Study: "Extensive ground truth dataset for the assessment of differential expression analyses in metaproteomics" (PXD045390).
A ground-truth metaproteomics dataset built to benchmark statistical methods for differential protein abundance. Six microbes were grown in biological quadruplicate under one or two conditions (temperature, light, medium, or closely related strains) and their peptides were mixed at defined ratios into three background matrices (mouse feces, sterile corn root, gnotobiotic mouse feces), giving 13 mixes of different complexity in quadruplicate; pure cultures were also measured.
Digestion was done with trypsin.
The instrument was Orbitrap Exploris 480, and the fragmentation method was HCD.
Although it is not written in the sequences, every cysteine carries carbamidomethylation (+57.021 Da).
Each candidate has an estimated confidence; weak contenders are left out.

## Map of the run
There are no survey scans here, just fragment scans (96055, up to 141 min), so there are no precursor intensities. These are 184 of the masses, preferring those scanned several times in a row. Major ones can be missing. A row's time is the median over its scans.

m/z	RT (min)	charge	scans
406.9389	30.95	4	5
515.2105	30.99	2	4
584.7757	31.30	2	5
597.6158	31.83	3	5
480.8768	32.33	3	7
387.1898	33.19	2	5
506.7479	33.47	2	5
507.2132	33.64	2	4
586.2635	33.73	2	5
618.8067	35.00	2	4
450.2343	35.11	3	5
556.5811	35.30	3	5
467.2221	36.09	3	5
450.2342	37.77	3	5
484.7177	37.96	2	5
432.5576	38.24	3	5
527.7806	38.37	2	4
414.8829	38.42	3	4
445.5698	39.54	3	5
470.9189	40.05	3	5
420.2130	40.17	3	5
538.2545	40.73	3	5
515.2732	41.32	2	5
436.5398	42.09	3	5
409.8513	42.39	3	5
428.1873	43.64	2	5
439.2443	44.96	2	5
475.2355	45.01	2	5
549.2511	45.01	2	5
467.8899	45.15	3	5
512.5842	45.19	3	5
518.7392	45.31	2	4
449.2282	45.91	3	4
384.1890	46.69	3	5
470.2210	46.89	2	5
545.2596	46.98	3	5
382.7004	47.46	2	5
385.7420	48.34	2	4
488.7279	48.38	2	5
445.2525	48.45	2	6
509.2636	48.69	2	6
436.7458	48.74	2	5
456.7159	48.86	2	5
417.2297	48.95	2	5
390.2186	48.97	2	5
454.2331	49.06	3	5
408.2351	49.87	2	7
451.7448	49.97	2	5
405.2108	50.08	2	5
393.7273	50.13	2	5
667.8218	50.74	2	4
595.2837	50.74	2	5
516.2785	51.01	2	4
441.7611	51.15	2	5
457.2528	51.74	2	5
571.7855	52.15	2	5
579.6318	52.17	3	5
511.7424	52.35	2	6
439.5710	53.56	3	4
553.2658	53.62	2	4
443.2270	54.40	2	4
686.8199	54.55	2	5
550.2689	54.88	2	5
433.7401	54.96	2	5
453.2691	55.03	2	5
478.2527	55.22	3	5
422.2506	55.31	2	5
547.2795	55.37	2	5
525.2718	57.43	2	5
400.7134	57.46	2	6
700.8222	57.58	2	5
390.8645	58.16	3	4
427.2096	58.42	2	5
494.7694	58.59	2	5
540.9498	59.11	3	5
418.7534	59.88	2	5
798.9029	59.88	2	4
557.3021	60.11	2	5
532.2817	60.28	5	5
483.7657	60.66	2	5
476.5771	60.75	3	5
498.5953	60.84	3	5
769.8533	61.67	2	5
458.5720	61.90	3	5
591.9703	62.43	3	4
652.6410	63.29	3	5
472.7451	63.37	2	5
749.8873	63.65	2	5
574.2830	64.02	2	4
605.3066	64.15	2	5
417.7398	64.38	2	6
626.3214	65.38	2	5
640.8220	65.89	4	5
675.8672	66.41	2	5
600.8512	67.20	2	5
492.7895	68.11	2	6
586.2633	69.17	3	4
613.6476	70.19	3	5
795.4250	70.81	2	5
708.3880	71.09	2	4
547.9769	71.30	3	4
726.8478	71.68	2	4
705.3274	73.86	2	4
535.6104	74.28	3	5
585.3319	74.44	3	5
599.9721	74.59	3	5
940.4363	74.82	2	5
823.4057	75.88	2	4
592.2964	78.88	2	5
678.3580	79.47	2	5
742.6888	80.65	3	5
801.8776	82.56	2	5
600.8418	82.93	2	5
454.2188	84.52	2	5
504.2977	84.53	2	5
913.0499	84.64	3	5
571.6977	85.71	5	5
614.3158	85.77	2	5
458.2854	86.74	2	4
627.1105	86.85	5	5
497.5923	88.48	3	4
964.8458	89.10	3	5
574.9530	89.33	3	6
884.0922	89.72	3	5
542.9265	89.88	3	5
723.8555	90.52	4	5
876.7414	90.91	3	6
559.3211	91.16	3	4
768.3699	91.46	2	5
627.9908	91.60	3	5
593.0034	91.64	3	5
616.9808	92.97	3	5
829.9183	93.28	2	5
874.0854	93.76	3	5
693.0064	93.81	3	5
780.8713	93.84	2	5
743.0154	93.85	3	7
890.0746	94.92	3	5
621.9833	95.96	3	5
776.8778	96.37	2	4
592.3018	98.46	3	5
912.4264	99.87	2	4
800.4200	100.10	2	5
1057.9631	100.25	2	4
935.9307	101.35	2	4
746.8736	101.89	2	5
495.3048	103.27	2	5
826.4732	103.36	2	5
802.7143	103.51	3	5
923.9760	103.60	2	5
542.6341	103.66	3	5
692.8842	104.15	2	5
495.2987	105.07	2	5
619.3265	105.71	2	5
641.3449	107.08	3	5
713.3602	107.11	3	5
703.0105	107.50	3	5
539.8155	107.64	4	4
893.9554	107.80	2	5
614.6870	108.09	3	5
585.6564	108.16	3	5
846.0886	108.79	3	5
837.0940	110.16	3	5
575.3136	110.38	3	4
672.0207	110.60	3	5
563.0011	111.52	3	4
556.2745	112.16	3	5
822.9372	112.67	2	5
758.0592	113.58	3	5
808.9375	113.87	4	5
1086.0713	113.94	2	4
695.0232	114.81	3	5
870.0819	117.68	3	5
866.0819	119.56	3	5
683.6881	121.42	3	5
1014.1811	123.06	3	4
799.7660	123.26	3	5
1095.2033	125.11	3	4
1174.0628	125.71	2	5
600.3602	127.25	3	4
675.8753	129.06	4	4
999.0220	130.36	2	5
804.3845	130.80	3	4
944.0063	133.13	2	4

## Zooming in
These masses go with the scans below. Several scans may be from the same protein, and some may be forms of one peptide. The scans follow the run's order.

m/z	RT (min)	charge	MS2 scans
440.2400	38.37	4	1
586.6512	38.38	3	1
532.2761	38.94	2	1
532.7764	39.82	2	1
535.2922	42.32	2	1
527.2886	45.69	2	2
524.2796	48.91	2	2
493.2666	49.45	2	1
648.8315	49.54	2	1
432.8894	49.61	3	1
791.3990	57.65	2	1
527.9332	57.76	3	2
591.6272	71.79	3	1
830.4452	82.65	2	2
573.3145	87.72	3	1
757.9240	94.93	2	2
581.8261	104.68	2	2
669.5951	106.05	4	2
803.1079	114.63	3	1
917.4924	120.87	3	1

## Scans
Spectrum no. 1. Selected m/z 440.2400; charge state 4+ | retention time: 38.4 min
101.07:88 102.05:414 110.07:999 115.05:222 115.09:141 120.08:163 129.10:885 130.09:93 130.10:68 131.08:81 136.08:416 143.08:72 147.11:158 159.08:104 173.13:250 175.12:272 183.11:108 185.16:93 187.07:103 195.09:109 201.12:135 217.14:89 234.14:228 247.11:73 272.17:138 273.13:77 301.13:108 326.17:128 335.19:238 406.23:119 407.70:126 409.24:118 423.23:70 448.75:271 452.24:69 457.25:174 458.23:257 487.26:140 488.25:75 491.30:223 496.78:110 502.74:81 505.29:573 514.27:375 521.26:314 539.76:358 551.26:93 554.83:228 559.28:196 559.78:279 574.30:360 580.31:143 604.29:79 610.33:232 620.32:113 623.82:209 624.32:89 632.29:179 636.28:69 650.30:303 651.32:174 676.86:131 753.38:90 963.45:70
Call: KKEERPQLVEDATSK
Confidence in the match: near certain, 99%
Annotated peaks: 147.11 y1, 234.14 y2, 335.19 y3, 406.23 y4, 521.26 y5, 650.30 y6, 129.10 b2^2+, 448.75 b7^2+, 505.29 b8^2+, 554.83 b9^2+, 676.86 b11^2+, 130.09 y1-NH3, 632.29 y6-H2O, 496.78 b8-NH3^2+, 101.07 immonium Q, 102.05 immonium E

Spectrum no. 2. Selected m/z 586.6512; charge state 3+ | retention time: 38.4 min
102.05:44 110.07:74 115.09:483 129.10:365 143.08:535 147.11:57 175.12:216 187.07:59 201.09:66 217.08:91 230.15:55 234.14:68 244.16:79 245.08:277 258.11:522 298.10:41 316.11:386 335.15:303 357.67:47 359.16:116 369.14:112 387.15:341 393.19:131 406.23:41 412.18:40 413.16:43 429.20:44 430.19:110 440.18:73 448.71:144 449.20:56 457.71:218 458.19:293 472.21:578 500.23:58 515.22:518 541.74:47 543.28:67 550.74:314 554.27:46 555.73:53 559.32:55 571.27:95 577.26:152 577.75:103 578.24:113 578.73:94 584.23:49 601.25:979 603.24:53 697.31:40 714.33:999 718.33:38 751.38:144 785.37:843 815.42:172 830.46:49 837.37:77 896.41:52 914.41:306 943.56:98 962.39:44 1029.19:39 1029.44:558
The same neutral mass as scan 1, at another charge and at about the same time. The peaks in common include that scan's b2^2+, y1, y2 and y4.
Call: KKEERPQLVEDATSK
Confidence in the match: very likely, 90%
Annotated peaks: 147.11 y1, 234.14 y2, 406.23 y4, 751.38 y13^2+, 815.42 y14^2+, 129.10 b2^2+, 102.05 immonium E

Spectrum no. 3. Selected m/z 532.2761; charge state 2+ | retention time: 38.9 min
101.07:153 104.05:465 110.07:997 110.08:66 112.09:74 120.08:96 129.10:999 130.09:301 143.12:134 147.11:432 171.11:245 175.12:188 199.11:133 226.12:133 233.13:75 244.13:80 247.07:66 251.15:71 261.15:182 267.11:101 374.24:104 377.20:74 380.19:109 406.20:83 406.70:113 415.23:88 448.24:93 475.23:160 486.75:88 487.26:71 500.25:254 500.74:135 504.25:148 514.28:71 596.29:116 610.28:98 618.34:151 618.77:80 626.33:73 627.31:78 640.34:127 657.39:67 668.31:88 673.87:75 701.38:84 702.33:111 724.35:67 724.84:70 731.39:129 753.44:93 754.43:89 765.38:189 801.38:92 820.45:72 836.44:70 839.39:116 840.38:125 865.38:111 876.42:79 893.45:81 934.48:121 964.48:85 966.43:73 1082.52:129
Call: VAQM[+15.9949]GLATEK
Confidence in the match: near certain, 99%
Annotated peaks: 147.11 y1, 377.20 y3, 448.24 y4, 618.34 y6, 765.38 y7, 893.45 y8, 964.48 y9, 171.11 b2, 129.10 y1-H2O, 130.09 y1-NH3, 876.42 y8-NH3, 143.12 a2, 101.07 immonium Q, 104.05 immonium M

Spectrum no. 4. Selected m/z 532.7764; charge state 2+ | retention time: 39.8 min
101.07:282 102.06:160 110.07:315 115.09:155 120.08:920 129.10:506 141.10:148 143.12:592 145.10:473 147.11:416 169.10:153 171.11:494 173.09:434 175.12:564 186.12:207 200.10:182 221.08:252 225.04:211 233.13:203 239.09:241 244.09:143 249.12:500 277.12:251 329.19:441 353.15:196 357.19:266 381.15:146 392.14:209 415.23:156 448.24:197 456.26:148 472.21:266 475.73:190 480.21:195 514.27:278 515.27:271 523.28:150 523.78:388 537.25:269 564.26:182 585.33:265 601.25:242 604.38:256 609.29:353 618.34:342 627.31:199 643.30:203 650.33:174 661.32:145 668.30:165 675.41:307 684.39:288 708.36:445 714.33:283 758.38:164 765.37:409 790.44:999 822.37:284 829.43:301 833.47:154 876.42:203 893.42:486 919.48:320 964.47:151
Call: VAQM[+15.9949]GLATEK at M+1
Confidence in the match: near certain, 99%
Annotated peaks: 147.11 y1, 448.24 y4, 618.34 y6, 765.37 y7, 893.42 y8, 964.47 y9, 171.11 b2, 129.10 y1-H2O, 876.42 y8-NH3, 143.12 a2, 523.28 parent-H2O^2+, 101.07 immonium Q, 102.06 immonium E, 523.78 parent-H2O^2+ isotope

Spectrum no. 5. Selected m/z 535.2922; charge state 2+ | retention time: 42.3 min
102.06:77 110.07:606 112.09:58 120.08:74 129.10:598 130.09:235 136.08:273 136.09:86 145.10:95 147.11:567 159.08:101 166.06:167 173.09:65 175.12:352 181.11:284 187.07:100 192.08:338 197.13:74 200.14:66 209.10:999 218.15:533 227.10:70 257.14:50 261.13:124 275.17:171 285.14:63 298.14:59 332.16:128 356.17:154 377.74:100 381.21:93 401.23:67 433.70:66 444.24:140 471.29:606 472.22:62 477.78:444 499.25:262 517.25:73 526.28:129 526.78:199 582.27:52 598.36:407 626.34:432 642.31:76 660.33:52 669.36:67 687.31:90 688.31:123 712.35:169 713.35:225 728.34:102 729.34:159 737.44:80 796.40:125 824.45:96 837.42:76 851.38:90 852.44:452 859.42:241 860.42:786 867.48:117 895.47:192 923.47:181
Call: RLMPGAPEAK
Confidence in the match: toss-up, 55%
Alternative assignments: something unlisted (toss-up, 45%)
Annotated peaks: 147.11 y1, 218.15 y2, 444.24 y4, 669.36 y7, 401.23 b3, 626.34 b6, 852.44 b8, 923.47 b9, 129.10 y1-H2O, 130.09 y1-NH3, 200.14 y2-H2O, 895.47 y9-H2O, 824.45 a8, 526.28 parent-H2O^2+, 526.78 parent-NH3^2+, 298.14 APE internal, 102.06 immonium E, 112.09 immonium R-NH3

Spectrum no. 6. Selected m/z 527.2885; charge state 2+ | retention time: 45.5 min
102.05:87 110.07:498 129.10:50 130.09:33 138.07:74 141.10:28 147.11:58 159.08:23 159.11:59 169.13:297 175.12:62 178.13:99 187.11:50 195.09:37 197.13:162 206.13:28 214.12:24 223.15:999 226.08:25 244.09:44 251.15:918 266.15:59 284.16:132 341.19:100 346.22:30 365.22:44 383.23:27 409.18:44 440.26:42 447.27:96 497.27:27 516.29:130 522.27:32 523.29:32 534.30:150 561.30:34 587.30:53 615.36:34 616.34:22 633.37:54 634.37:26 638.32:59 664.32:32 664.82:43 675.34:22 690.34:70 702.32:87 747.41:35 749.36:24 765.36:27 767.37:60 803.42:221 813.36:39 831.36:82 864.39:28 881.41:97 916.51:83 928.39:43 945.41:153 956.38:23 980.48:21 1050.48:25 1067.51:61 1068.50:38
Call: HLIEATVDR
Confidence in the match: near certain, 98%
Annotated peaks: 175.12 y1, 561.30 y5, 690.34 y6, 803.42 y7, 916.51 y8, 251.15 b2, 346.22 b3-H2O, 223.15 a2, 102.05 immonium E, 110.07 immonium H
Probably mixed in: HIPVSVNEDM[+15.9949]VGHK [z=3] - 147.11 y1, 341.19 y3, 440.26 y4, 447.27 b4, 534.30 b5, 587.30 y5, 633.37 b6, 702.32 y6, 747.41 b7, 831.36 y7, 945.41 y8

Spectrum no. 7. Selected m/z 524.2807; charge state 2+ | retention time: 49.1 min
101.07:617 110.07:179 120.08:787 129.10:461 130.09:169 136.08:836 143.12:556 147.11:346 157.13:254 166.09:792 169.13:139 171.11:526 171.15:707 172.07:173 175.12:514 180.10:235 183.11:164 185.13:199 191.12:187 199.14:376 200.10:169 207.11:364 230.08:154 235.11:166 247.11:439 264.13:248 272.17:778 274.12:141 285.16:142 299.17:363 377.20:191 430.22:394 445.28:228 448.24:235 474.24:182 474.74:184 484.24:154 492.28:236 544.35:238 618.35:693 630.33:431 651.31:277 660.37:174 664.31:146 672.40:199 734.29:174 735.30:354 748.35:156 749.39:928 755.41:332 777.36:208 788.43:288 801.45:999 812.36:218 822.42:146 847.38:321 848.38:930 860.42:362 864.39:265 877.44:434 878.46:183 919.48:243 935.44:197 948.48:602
Compared with scan 3, this peptide measures about 15.99 Da lighter. The peaks in common include that scan's b2, y1, y3, y4 and y6. Moved by the same mass: that scan's y7 to 749.39, y8 to 877.44, y9 to 948.48.
Call: VAQMGLATEK
Confidence in the match: near certain, 99%
Annotated peaks: 147.11 y1, 377.20 y3, 448.24 y4, 618.35 y6, 749.39 y7, 877.44 y8, 948.48 y9, 474.74 y9^2+, 171.11 b2, 299.17 b3, 129.10 y1-H2O, 130.09 y1-NH3, 860.42 y8-NH3, 430.22 y8-H2O^2+, 143.12 a2, 101.07 immonium Q

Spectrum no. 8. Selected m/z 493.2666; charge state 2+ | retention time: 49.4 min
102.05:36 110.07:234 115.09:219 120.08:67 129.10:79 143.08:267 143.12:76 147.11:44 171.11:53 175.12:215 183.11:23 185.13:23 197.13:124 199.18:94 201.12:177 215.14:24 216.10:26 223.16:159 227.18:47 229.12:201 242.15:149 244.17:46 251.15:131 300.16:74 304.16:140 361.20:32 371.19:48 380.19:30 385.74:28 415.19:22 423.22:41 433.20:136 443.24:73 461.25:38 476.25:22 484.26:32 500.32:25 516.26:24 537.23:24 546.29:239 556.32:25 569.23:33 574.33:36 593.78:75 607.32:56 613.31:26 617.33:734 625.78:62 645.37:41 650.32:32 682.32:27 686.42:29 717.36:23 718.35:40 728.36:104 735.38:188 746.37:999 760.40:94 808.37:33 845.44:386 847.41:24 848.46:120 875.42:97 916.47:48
Call: HLQGFIDR
Confidence in the match: likely, 70%
Alternative assignments: something unlisted (long shot, 30%)
Annotated peaks: 175.12 y1, 607.32 y5, 304.16 y5^2+, 735.38 y6, 848.46 y7, 251.15 b2, 717.36 y6-H2O, 718.35 y6-NH3, 361.20 b3-H2O, 223.16 a2, 110.07 immonium H, 120.08 immonium F
Probably mixed in: AAVEALEER [z=2] - 143.08 b2, 242.15 b3, 371.19 b4, 433.20 y3, 546.29 y4, 617.33 y5, 746.37 y6, 845.44 y7, 916.47 y8

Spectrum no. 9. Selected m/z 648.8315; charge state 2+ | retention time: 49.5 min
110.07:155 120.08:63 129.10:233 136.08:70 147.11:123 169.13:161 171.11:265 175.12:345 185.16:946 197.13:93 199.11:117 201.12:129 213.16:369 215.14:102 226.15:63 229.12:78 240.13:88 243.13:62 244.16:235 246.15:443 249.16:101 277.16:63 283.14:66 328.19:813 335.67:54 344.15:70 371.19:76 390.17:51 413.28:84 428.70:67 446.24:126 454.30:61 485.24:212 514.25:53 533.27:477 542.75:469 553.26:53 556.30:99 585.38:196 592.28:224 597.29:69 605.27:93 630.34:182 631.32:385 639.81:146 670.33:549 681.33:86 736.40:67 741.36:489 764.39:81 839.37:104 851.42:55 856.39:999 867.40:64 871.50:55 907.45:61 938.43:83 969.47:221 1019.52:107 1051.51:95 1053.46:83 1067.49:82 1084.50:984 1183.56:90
Call: LVDIDAHSAEAR
Confidence in the match: near certain, 99%
Annotated peaks: 175.12 y1, 246.15 y2, 446.24 y4, 533.27 y5, 670.33 y6, 335.67 y6^2+, 741.36 y7, 371.19 y7^2+, 856.39 y8, 428.70 y8^2+, 969.47 y9, 485.24 y9^2+, 1084.50 y10, 542.75 y10^2+, 1183.56 y11, 592.28 y11^2+, 213.16 b2, 328.19 b3, 556.30 b5, 764.39 b7, 851.42 b8, 1051.51 b10, 839.37 y8-NH3, 185.16 a2, 736.40 a7, 639.81 parent-H2O^2+, 201.12 DI-CO internal, 229.12 DI internal, 344.15 DID internal, 110.07 immonium H

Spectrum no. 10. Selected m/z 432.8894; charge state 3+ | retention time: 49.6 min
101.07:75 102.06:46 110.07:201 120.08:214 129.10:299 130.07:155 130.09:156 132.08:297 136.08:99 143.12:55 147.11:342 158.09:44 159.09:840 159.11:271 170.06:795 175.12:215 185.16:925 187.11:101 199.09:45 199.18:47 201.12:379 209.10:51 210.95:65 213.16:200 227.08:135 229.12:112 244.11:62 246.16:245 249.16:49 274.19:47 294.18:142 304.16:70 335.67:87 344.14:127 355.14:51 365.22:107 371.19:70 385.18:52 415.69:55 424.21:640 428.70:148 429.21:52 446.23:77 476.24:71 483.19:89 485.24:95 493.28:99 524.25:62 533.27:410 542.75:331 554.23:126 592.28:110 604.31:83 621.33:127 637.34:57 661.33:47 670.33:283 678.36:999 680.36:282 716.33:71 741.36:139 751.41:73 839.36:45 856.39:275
Same neutral mass as scan 9, in a different charge state and at about the same time. The peaks in common include scan 9's y6^2+, y7, y7^2+, y8, y8^2+, y9^2+, y10^2+ and y11^2+.
Call: LVDIDAHSAEAR
Confidence in the match: near certain, 99%
Annotated peaks: 175.12 y1, 246.16 y2, 446.23 y4, 533.27 y5, 670.33 y6, 335.67 y6^2+, 741.36 y7, 371.19 y7^2+, 856.39 y8, 428.70 y8^2+, 485.24 y9^2+, 542.75 y10^2+, 592.28 y11^2+, 213.16 b2, 158.09 y1-NH3, 429.21 y4-NH3, 839.36 y8-NH3, 185.16 a2, 344.14 DID internal, 102.06 immonium E, 110.07 immonium H
Probably mixed in: WGQQAFK [z=2] - 147.11 y1, 244.11 b2, 294.18 y2, 365.22 y3, 493.28 y4, 621.33 y5, 678.36 y6

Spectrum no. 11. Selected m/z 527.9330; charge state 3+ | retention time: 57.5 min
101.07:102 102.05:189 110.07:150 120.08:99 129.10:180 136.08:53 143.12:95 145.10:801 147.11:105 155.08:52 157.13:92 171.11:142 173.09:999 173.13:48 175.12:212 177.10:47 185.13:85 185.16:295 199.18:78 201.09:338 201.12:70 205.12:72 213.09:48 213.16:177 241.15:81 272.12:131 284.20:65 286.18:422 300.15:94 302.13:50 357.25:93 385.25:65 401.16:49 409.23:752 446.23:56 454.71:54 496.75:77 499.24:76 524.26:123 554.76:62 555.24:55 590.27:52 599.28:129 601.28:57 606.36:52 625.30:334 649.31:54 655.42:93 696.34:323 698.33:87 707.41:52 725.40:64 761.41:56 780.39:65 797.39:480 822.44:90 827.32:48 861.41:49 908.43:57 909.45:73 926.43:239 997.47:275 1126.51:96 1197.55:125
Call: TALVAEAETATDPHR
Confidence in the match: near certain, 99%
Annotated peaks: 175.12 y1, 409.23 y3, 205.12 y3^2+, 524.26 y4, 625.30 y5, 696.34 y6, 797.39 y7, 926.43 y8, 997.47 y9, 499.24 y9^2+, 1126.51 y10, 1197.55 y11, 599.28 y11^2+, 173.09 b2, 286.18 b3, 385.25 b4, 908.43 y8-H2O, 454.71 y8-H2O^2+, 554.76 y10-H2O^2+, 555.24 y10-NH3^2+, 590.27 y11-H2O^2+, 155.08 b2-H2O, 145.10 a2, 143.12 VA-CO internal, 157.13 AL-CO internal, 171.11 VA internal, 185.13 AL internal, 185.16 LV-CO internal, 201.09 AE internal, 213.09 DP internal, 213.16 LV internal, 272.12 AEA internal, 284.20 ALV internal, 300.15 VAE internal, 302.13 AET internal, 102.05 immonium E, 110.07 immonium H

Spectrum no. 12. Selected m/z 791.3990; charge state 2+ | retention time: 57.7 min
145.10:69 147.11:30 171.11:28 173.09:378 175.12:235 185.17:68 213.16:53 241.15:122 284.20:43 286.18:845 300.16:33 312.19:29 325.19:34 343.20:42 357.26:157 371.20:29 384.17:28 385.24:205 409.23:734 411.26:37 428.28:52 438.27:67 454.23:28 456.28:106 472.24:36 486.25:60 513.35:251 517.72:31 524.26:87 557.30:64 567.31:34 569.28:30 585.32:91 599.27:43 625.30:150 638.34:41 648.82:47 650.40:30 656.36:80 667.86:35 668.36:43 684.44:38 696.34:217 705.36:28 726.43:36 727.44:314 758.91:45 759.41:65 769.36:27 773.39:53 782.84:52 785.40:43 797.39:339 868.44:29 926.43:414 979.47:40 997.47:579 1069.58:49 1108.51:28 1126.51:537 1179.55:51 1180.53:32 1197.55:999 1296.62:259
The same neutral mass as scan 11, at another charge and at about the same time. Shared peaks include scan 11's y5, y6, y7, y8, y9, y10, y11 and y11^2+.
Call: TALVAEAETATDPHR
Confidence in the match: near certain, 99%
Annotated peaks: 175.12 y1, 409.23 y3, 524.26 y4, 625.30 y5, 696.34 y6, 797.39 y7, 926.43 y8, 997.47 y9, 1126.51 y10, 1197.55 y11, 599.27 y11^2+, 1296.62 y12, 705.36 y13^2+, 173.09 b2, 286.18 b3, 385.24 b4, 456.28 b5, 585.32 b6, 656.36 b7, 785.40 b8, 1179.55 y11-H2O, 1180.53 y11-NH3, 438.27 b5-H2O, 567.31 b6-H2O, 868.44 b9-H2O, 145.10 a2, 171.11 VA internal, 185.17 LV-CO internal, 213.16 LV internal, 284.20 ALV internal, 300.16 VAE internal

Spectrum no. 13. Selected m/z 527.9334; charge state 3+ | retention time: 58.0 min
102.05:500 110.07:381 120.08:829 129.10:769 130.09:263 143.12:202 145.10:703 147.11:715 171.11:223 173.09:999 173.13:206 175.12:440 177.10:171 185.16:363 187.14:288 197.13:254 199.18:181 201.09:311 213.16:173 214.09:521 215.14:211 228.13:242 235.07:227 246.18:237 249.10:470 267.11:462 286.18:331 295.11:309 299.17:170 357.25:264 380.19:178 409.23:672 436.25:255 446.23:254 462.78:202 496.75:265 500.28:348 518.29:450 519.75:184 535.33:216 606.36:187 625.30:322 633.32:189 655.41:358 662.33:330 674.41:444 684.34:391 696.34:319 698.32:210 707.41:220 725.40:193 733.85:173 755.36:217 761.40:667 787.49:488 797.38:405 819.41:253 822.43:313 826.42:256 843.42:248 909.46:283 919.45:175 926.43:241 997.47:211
The same precursor as scan 11 and at about the same time. The peaks in common include scan 11's b3, y1, y3, y5, y6, y7, y8 and y9.
Call: TALVAEAETATDPHR
Confidence in the match: near certain, 99%
Annotated peaks: 175.12 y1, 409.23 y3, 625.30 y5, 696.34 y6, 797.38 y7, 926.43 y8, 997.47 y9, 173.09 b2, 286.18 b3, 145.10 a2, 102.05 immonium E, 110.07 immonium H
Probably mixed in: M[+15.9949]SDTAVAFAK [z=2] - 147.11 y1, 235.07 b2, 436.25 y4, 606.36 y6, 707.41 y7, 822.43 y8, 909.46 y9

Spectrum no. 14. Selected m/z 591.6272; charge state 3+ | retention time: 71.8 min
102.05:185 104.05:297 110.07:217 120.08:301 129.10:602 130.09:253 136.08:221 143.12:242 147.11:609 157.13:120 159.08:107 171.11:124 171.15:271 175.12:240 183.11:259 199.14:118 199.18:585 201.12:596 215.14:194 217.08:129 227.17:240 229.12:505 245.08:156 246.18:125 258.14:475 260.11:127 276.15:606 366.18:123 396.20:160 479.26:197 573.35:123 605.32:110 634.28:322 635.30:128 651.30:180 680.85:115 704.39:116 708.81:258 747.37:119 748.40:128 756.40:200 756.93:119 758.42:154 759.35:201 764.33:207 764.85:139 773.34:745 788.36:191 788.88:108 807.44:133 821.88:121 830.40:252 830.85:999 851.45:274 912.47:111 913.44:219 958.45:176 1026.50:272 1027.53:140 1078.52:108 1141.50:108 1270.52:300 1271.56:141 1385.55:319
Call: IDNDDRIALLGSN[+0.9840]GNGK
Confidence in the match: toss-up, 40%
Alternative assignments: IDNDDRIALLGSNGN[+0.9840]GK (long shot, 25%); something unlisted (long shot, 35%)
Annotated peaks, taking the likeliest candidate: 147.11 y1, 634.28 y7, 747.37 y8, 830.40 y16^2+, 229.12 b2, 913.44 b8, 1026.50 b9, 129.10 y1-H2O, 130.09 y1-NH3, 1027.53 y11-NH3, 821.88 y16-NH3^2+, 201.12 a2, 258.14 LGS internal

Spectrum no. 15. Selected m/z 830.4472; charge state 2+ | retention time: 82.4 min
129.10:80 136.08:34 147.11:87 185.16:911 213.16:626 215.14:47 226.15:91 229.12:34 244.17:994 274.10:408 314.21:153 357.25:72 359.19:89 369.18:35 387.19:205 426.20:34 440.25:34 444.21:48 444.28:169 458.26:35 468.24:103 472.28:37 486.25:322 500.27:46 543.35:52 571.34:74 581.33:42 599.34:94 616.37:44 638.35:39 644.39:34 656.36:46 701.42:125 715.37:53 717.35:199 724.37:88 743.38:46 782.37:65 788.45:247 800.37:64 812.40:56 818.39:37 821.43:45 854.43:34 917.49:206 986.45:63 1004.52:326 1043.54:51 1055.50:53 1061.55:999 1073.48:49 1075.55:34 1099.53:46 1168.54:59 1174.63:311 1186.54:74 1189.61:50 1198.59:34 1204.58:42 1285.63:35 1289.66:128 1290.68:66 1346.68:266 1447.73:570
Call: VITGDLGSESGTVSIPK
Confidence in the match: near certain, 99%
Annotated peaks: 147.11 y1, 244.17 y2, 357.25 y3, 444.28 y4, 543.35 y5, 644.39 y6, 701.42 y7, 788.45 y8, 917.49 y9, 1004.52 y10, 1061.55 y11, 1174.63 y12, 1289.66 y13, 1346.68 y14, 1447.73 y15, 724.37 y15^2+, 213.16 b2, 314.21 b3, 486.25 b5, 599.34 b6, 656.36 b7, 129.10 y1-H2O, 226.15 y2-H2O, 1043.54 y11-H2O, 468.24 b5-H2O, 581.33 b6-H2O, 638.35 b7-H2O, 854.43 b9-H2O, 1099.53 b12-H2O, 1198.59 b13-H2O, 1285.63 b14-H2O, 185.16 a2, 458.26 a5, 571.34 a6, 215.14 IT internal, 229.12 DL internal, 274.10 TGD internal, 387.19 ITGD internal

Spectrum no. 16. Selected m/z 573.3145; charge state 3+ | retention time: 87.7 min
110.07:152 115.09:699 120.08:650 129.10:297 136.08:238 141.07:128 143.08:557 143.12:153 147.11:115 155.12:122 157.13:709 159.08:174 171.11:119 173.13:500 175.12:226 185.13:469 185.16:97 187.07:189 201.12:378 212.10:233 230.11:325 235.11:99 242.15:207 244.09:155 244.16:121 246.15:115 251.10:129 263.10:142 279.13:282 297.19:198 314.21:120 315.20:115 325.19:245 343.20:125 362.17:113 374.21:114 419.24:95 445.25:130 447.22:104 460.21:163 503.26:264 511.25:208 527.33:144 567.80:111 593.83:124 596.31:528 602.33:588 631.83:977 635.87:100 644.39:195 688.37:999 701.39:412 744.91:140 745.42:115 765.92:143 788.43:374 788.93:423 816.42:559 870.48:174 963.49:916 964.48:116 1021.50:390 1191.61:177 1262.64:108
Call: AASILAGLGFDKEAQAR
Confidence in the match: near certain, 99%
Annotated peaks: 175.12 y1, 246.15 y2, 374.21 y3, 445.25 y4, 964.48 y8, 1021.50 y9, 511.25 y9^2+, 567.80 y10^2+, 1191.61 y11, 596.31 y11^2+, 1262.64 y12, 631.83 y12^2+, 688.37 y13^2+, 744.91 y14^2+, 788.43 y15^2+, 143.08 b2, 230.11 b3, 343.20 b4, 212.10 b3-H2O, 325.19 b4-H2O, 115.09 a2, 315.20 a4, 141.07 AS-H2O internal, 143.12 GL-CO internal, 157.13 LA-CO internal, 159.08 AS internal, 171.11 GL internal, 173.13 SI-CO internal, 185.13 LA internal, 201.12 SI internal, 242.15 LAG internal, 263.10 FD internal, 314.21 SIL internal, 120.08 immonium F, 788.93 y15^2+ isotope

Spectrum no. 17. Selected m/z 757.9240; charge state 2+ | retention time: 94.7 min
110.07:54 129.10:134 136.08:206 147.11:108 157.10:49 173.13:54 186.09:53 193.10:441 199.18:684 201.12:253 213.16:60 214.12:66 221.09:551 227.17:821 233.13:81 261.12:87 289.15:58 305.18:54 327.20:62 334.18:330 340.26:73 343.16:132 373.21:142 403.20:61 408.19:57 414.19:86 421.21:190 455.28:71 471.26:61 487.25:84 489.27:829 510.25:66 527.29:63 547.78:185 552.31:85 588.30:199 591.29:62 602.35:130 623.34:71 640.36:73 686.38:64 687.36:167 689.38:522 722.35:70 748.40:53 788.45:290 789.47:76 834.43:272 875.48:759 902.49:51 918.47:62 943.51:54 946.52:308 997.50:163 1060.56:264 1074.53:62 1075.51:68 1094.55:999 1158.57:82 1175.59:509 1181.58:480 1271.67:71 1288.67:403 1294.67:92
Call: LLLDNASVSLPSGTK
Confidence in the match: near certain, 99%
Annotated peaks: 147.11 y1, 305.18 y3, 489.27 y5, 602.35 y6, 689.38 y7, 788.45 y8, 875.48 y9, 946.52 y10, 1060.56 y11, 1175.59 y12, 588.30 y12^2+, 1288.67 y13, 227.17 b2, 340.26 b3, 455.28 b4, 640.36 b6, 129.10 y1-H2O, 471.26 y5-H2O, 1158.57 y12-NH3, 552.31 b5-NH3, 623.34 b6-NH3, 199.18 a2, 173.13 SL-CO internal, 186.09 NA internal, 201.12 SL internal, 343.16 LDN internal, 414.19 LDNA internal
Probably mixed in: GYLSPYFVTNPEK [z=2] - 221.09 b2, 334.18 b3, 373.21 y3, 421.21 b4, 487.25 y4, 687.36 y6, 834.43 y7, 997.50 y8, 1094.55 y9, 1181.58 y10, 1294.67 y11

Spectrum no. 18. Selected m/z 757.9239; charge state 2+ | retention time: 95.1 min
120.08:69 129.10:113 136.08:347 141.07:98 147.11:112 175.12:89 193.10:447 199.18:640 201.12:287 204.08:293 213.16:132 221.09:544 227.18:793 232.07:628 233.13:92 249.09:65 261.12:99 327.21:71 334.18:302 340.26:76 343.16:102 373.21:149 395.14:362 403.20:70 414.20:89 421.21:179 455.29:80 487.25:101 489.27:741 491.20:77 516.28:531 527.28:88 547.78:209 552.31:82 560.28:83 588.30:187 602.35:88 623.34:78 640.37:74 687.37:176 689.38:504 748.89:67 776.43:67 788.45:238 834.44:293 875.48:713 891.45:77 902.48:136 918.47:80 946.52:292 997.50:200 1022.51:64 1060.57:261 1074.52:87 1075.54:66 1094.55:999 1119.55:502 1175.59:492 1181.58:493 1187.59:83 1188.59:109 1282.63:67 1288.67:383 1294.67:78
The same precursor as scan 17 and at about the same time. Recurring here: that scan's y7, y8, y9, y10, y11, y12, y12^2+ and y13.
Call: LLLDNASVSLPSGTK
Confidence in the match: near certain, 99%
Annotated peaks: 147.11 y1, 489.27 y5, 602.35 y6, 689.38 y7, 788.45 y8, 875.48 y9, 946.52 y10, 1060.57 y11, 1175.59 y12, 588.30 y12^2+, 1288.67 y13, 227.18 b2, 340.26 b3, 455.29 b4, 640.37 b6, 129.10 y1-H2O, 552.31 b5-NH3, 623.34 b6-NH3, 199.18 a2, 343.16 LDN internal, 414.20 LDNA internal
Probably mixed in: GYLSPYFVTNPEK [z=2] - 221.09 b2, 334.18 b3, 373.21 y3, 421.21 b4, 487.25 y4, 687.37 y6, 834.44 y7, 997.50 y8, 1094.55 y9, 1181.58 y10, 1294.67 y11

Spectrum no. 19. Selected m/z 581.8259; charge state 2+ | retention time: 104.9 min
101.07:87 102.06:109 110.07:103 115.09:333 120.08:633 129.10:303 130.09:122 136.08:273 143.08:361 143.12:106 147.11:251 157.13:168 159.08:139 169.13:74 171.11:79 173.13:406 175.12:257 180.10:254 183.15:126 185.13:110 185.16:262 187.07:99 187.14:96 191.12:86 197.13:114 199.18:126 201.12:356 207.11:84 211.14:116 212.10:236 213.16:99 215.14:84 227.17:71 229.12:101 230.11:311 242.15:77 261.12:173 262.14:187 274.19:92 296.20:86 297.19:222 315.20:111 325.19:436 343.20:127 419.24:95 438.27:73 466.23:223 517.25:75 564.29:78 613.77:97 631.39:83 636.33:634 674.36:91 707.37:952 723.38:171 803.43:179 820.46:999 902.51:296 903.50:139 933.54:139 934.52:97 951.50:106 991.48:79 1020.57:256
Relative to scan 16, the neutral mass is about 555.28 Da lighter. Shared peaks include that scan's b2, b3 and b4. Shifted by that mass: scan 16's y9 to 466.23 (y4 here), y11 to 636.33 (y6 here), y12 to 707.37 (y7 here).
Call: AASILAGLGFDK
Confidence in the match: near certain, 99%
Annotated peaks: 147.11 y1, 262.14 y2, 466.23 y4, 636.33 y6, 707.37 y7, 820.46 y8, 933.54 y9, 1020.57 y10, 143.08 b2, 230.11 b3, 343.20 b4, 129.10 y1-H2O, 130.09 y1-NH3, 803.43 y8-NH3, 212.10 b3-H2O, 325.19 b4-H2O, 438.27 b5-H2O, 115.09 a2, 315.20 a4, 143.12 GL-CO internal, 157.13 LA-CO internal, 159.08 AS internal, 171.11 GL internal, 173.13 SI-CO internal, 185.13 LA internal, 199.18 IL-CO internal, 201.12 SI internal, 227.17 IL internal, 242.15 LAG internal, 120.08 immonium F

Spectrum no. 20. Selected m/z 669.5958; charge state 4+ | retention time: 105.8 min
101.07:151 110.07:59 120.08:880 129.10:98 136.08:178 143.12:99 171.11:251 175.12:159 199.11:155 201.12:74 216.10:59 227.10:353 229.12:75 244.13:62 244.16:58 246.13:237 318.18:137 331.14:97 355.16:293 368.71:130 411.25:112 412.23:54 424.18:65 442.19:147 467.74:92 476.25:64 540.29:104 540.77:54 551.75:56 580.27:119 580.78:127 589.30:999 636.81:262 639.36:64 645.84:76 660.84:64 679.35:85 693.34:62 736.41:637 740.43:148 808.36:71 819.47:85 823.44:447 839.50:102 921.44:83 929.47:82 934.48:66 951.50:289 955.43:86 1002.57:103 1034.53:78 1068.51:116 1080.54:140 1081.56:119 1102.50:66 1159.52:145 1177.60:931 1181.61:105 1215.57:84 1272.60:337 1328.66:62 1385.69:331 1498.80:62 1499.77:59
Call: IGFFAQHQLDDLIPEQSPVEHVR
Confidence in the match: near certain, 99%
Annotated peaks: 175.12 y1, 411.25 y3, 540.29 y4, 639.36 y5, 736.41 y6, 368.71 y6^2+, 823.44 y7, 412.23 y7^2+, 951.50 y8, 476.25 y8^2+, 1080.54 y9, 540.77 y9^2+, 1177.60 y10, 589.30 y10^2+, 645.84 y11^2+, 171.11 b2, 318.18 b3, 929.47 b8, 1272.60 b11, 636.81 b11^2+, 1385.69 b12, 693.34 b12^2+, 934.48 y8-NH3, 467.74 y8-NH3^2+, 580.78 y10-NH3^2+, 143.12 a2, 199.11 PE-CO internal, 201.12 LD-CO internal, 216.10 QS internal, 227.10 PE internal, 229.12 LD internal, 355.16 PEQ internal, 442.19 PEQS internal, 101.07 immonium Q, 110.07 immonium H, 120.08 immonium F

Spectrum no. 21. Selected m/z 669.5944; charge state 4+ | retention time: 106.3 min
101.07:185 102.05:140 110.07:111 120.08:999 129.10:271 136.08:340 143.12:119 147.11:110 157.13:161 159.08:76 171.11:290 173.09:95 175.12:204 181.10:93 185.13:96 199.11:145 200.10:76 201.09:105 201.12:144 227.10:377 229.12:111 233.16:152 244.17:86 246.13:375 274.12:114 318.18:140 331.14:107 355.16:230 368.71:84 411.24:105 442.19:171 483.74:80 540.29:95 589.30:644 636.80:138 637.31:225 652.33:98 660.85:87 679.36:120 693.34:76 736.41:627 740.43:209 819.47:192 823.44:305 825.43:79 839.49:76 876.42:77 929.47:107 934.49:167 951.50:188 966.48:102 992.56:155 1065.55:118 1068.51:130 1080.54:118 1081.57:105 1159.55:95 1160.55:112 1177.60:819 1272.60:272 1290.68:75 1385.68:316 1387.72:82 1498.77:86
Same precursor as scan 20 and at about the same time. The peaks in common include that scan's y4, y6, y6^2+, y7, y8, y9, y10 and y10^2+.
Call: IGFFAQHQLDDLIPEQSPVEHVR
Confidence in the match: near certain, 99%
Annotated peaks: 175.12 y1, 411.24 y3, 540.29 y4, 736.41 y6, 368.71 y6^2+, 823.44 y7, 951.50 y8, 1080.54 y9, 1177.60 y10, 589.30 y10^2+, 1290.68 y11, 171.11 b2, 318.18 b3, 929.47 b8, 1272.60 b11, 636.80 b11^2+, 1385.68 b12, 693.34 b12^2+, 1498.77 b13, 143.12 a2, 199.11 PE-CO internal, 200.10 AQ internal, 201.12 LD-CO internal, 227.10 PE internal, 229.12 LD internal, 355.16 PEQ internal, 442.19 PEQS internal, 101.07 immonium Q, 102.05 immonium E, 110.07 immonium H, 120.08 immonium F

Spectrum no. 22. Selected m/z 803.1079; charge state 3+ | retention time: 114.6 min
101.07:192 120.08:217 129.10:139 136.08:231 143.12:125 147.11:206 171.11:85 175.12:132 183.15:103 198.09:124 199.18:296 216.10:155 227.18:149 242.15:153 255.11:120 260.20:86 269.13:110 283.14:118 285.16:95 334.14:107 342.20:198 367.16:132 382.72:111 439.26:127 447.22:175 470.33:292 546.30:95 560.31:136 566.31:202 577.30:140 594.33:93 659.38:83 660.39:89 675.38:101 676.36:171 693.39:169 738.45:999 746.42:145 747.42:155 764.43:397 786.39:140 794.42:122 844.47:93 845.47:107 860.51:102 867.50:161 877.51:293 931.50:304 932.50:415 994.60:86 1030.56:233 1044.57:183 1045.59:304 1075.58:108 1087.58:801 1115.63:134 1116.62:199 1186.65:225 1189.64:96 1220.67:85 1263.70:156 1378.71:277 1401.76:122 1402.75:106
Call: QPASPIVAIQSGAVGYEPGNPILK at M+1
Confidence in the match: near certain, 99%
Annotated peaks: 147.11 y1, 260.20 y2, 470.33 y4, 738.45 y7, 867.50 y8, 1030.56 y9, 1087.58 y10, 1186.65 y11, 1401.76 y14, 594.33 b6, 693.39 b7, 764.43 b8, 877.51 b9, 1220.67 b13, 129.10 y1-H2O, 367.16 b4-NH3, 577.30 b6-NH3, 675.38 b7-H2O, 676.36 b7-NH3, 746.42 b8-H2O, 1075.58 b11-NH3, 101.07 a1, 143.12 VA-CO internal, 171.11 VA internal, 198.09 QS-H2O internal, 199.18 IL-CO internal, 216.10 QS internal, 227.18 IL internal, 242.15 IQ internal, 269.13 PGN internal, 285.16 GAVG internal, 136.08 immonium Y, 747.42 b8-H2O isotope

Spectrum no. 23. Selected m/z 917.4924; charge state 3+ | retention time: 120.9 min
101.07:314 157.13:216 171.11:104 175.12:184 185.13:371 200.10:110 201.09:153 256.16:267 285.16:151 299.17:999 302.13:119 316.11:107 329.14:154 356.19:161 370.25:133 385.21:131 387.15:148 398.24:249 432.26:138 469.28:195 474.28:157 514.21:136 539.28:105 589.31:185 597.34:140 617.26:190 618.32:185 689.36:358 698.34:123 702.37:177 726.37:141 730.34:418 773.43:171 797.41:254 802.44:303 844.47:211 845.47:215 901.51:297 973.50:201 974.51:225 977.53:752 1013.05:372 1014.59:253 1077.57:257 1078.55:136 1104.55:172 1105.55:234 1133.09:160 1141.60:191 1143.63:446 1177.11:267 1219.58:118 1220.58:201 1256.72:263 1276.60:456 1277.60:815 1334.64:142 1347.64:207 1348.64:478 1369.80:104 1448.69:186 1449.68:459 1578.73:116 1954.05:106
Call: IGQVAQEAPATEDALIEIVLAADKER
Confidence in the match: near certain, 99%
Annotated peaks: 175.12 y1, 432.26 y3, 618.32 y5, 689.36 y6, 802.44 y7, 901.51 y8, 1014.59 y9, 1143.63 y10, 1256.72 y11, 1369.80 y12, 1954.05 y18, 977.53 y18^2+, 1013.05 y19^2+, 1077.57 y20^2+, 1141.60 y21^2+, 1177.11 y22^2+, 171.11 b2, 299.17 b3, 398.24 b4, 469.28 b5, 597.34 b6, 797.41 b8, 1133.09 y21-NH3^2+, 200.10 AQ internal, 201.09 EA internal, 285.16 GQV internal, 302.13 ATE internal, 316.11 EDA internal, 329.14 AQE internal, 356.19 GQVA internal, 514.21 PATED internal, 101.07 immonium Q
Probably mixed in: ALAETAGDMEAAIDWLR [z=2] - 185.13 b2, 256.16 b3, 385.21 b4, 474.28 y3, 589.31 y4, 773.43 y6, 844.47 y7, 973.50 y8, 1104.55 y9, 1219.58 y10, 1276.60 y11, 1347.64 y12, 1448.69 y13

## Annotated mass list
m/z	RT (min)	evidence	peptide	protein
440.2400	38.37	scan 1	KKEERPQLVEDATSK	ATP-binding component of ABC transporter (Q1MIY9)
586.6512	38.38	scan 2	KKEERPQLVEDATSK	ATP-binding component of ABC transporter (Q1MIY9)
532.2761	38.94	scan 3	VAQM[+15.9949]GLATEK	ATP-binding component of ABC transporter (Q1MIY9)
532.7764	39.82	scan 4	VAQM[+15.9949]GLATEK at M+1	ATP-binding component of ABC transporter (Q1MIY9)
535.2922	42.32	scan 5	RLMPGAPEAK (uncertain)	ATP-binding component of ABC transporter (Q1MIY9), if the peptide is right
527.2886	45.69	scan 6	HLIEATVDR	ATP-binding component of ABC transporter (Q1MIY9)
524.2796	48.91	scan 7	VAQMGLATEK	ATP-binding component of ABC transporter (Q1MIY9)
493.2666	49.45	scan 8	HLQGFIDR (uncertain)	ATP-binding component of ABC transporter (Q1MIY9), if the peptide is right
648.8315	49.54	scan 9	LVDIDAHSAEAR	ATP-binding component of ABC transporter (Q1MIY9)
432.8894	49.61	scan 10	LVDIDAHSAEAR	ATP-binding component of ABC transporter (Q1MIY9)
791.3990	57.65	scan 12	TALVAEAETATDPHR	ATP-binding component of ABC transporter (Q1MIY9)
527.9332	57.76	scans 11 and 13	TALVAEAETATDPHR	ATP-binding component of ABC transporter (Q1MIY9)
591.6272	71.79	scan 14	IDNDDRIALLGSN[+0.9840]GNGK (only a guess)	ATP-binding component of ABC transporter (Q1MIY9), if the peptide is right
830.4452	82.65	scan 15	VITGDLGSESGTVSIPK	ATP-binding component of ABC transporter (Q1MIY9)
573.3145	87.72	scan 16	AASILAGLGFDKEAQAR	ATP-binding component of ABC transporter (Q1MIY9)
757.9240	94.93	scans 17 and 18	LLLDNASVSLPSGTK	ATP-binding component of ABC transporter (Q1MIY9)
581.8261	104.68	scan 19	AASILAGLGFDK	ATP-binding component of ABC transporter (Q1MIY9)
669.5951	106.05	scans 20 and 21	IGFFAQHQLDDLIPEQSPVEHVR	ATP-binding component of ABC transporter (Q1MIY9)
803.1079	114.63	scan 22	QPASPIVAIQSGAVGYEPGNPILK at M+1	ATP-binding component of ABC transporter (Q1MIY9)
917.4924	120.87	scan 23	IGQVAQEAPATEDALIEIVLAADKER	ATP-binding component of ABC transporter (Q1MIY9)

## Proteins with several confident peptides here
- Scans 1, 2, 3, 4, 6, 7, 9, 10, 11, 12, 13, 15, 16, 17, 18, 19, 20, 21, 22 and 23: 12 peptides of ATP-binding component of ABC transporter (RL1576, Q1MIY9, Rhizobium johnstonii). These scans cover residues 15-29, 46-62, 66-106, 114-142, 305-328, 376-398, 413-422, 487-495 and 524-538 of its 627 residues. Scans 5, 8 and 14 may belong here too.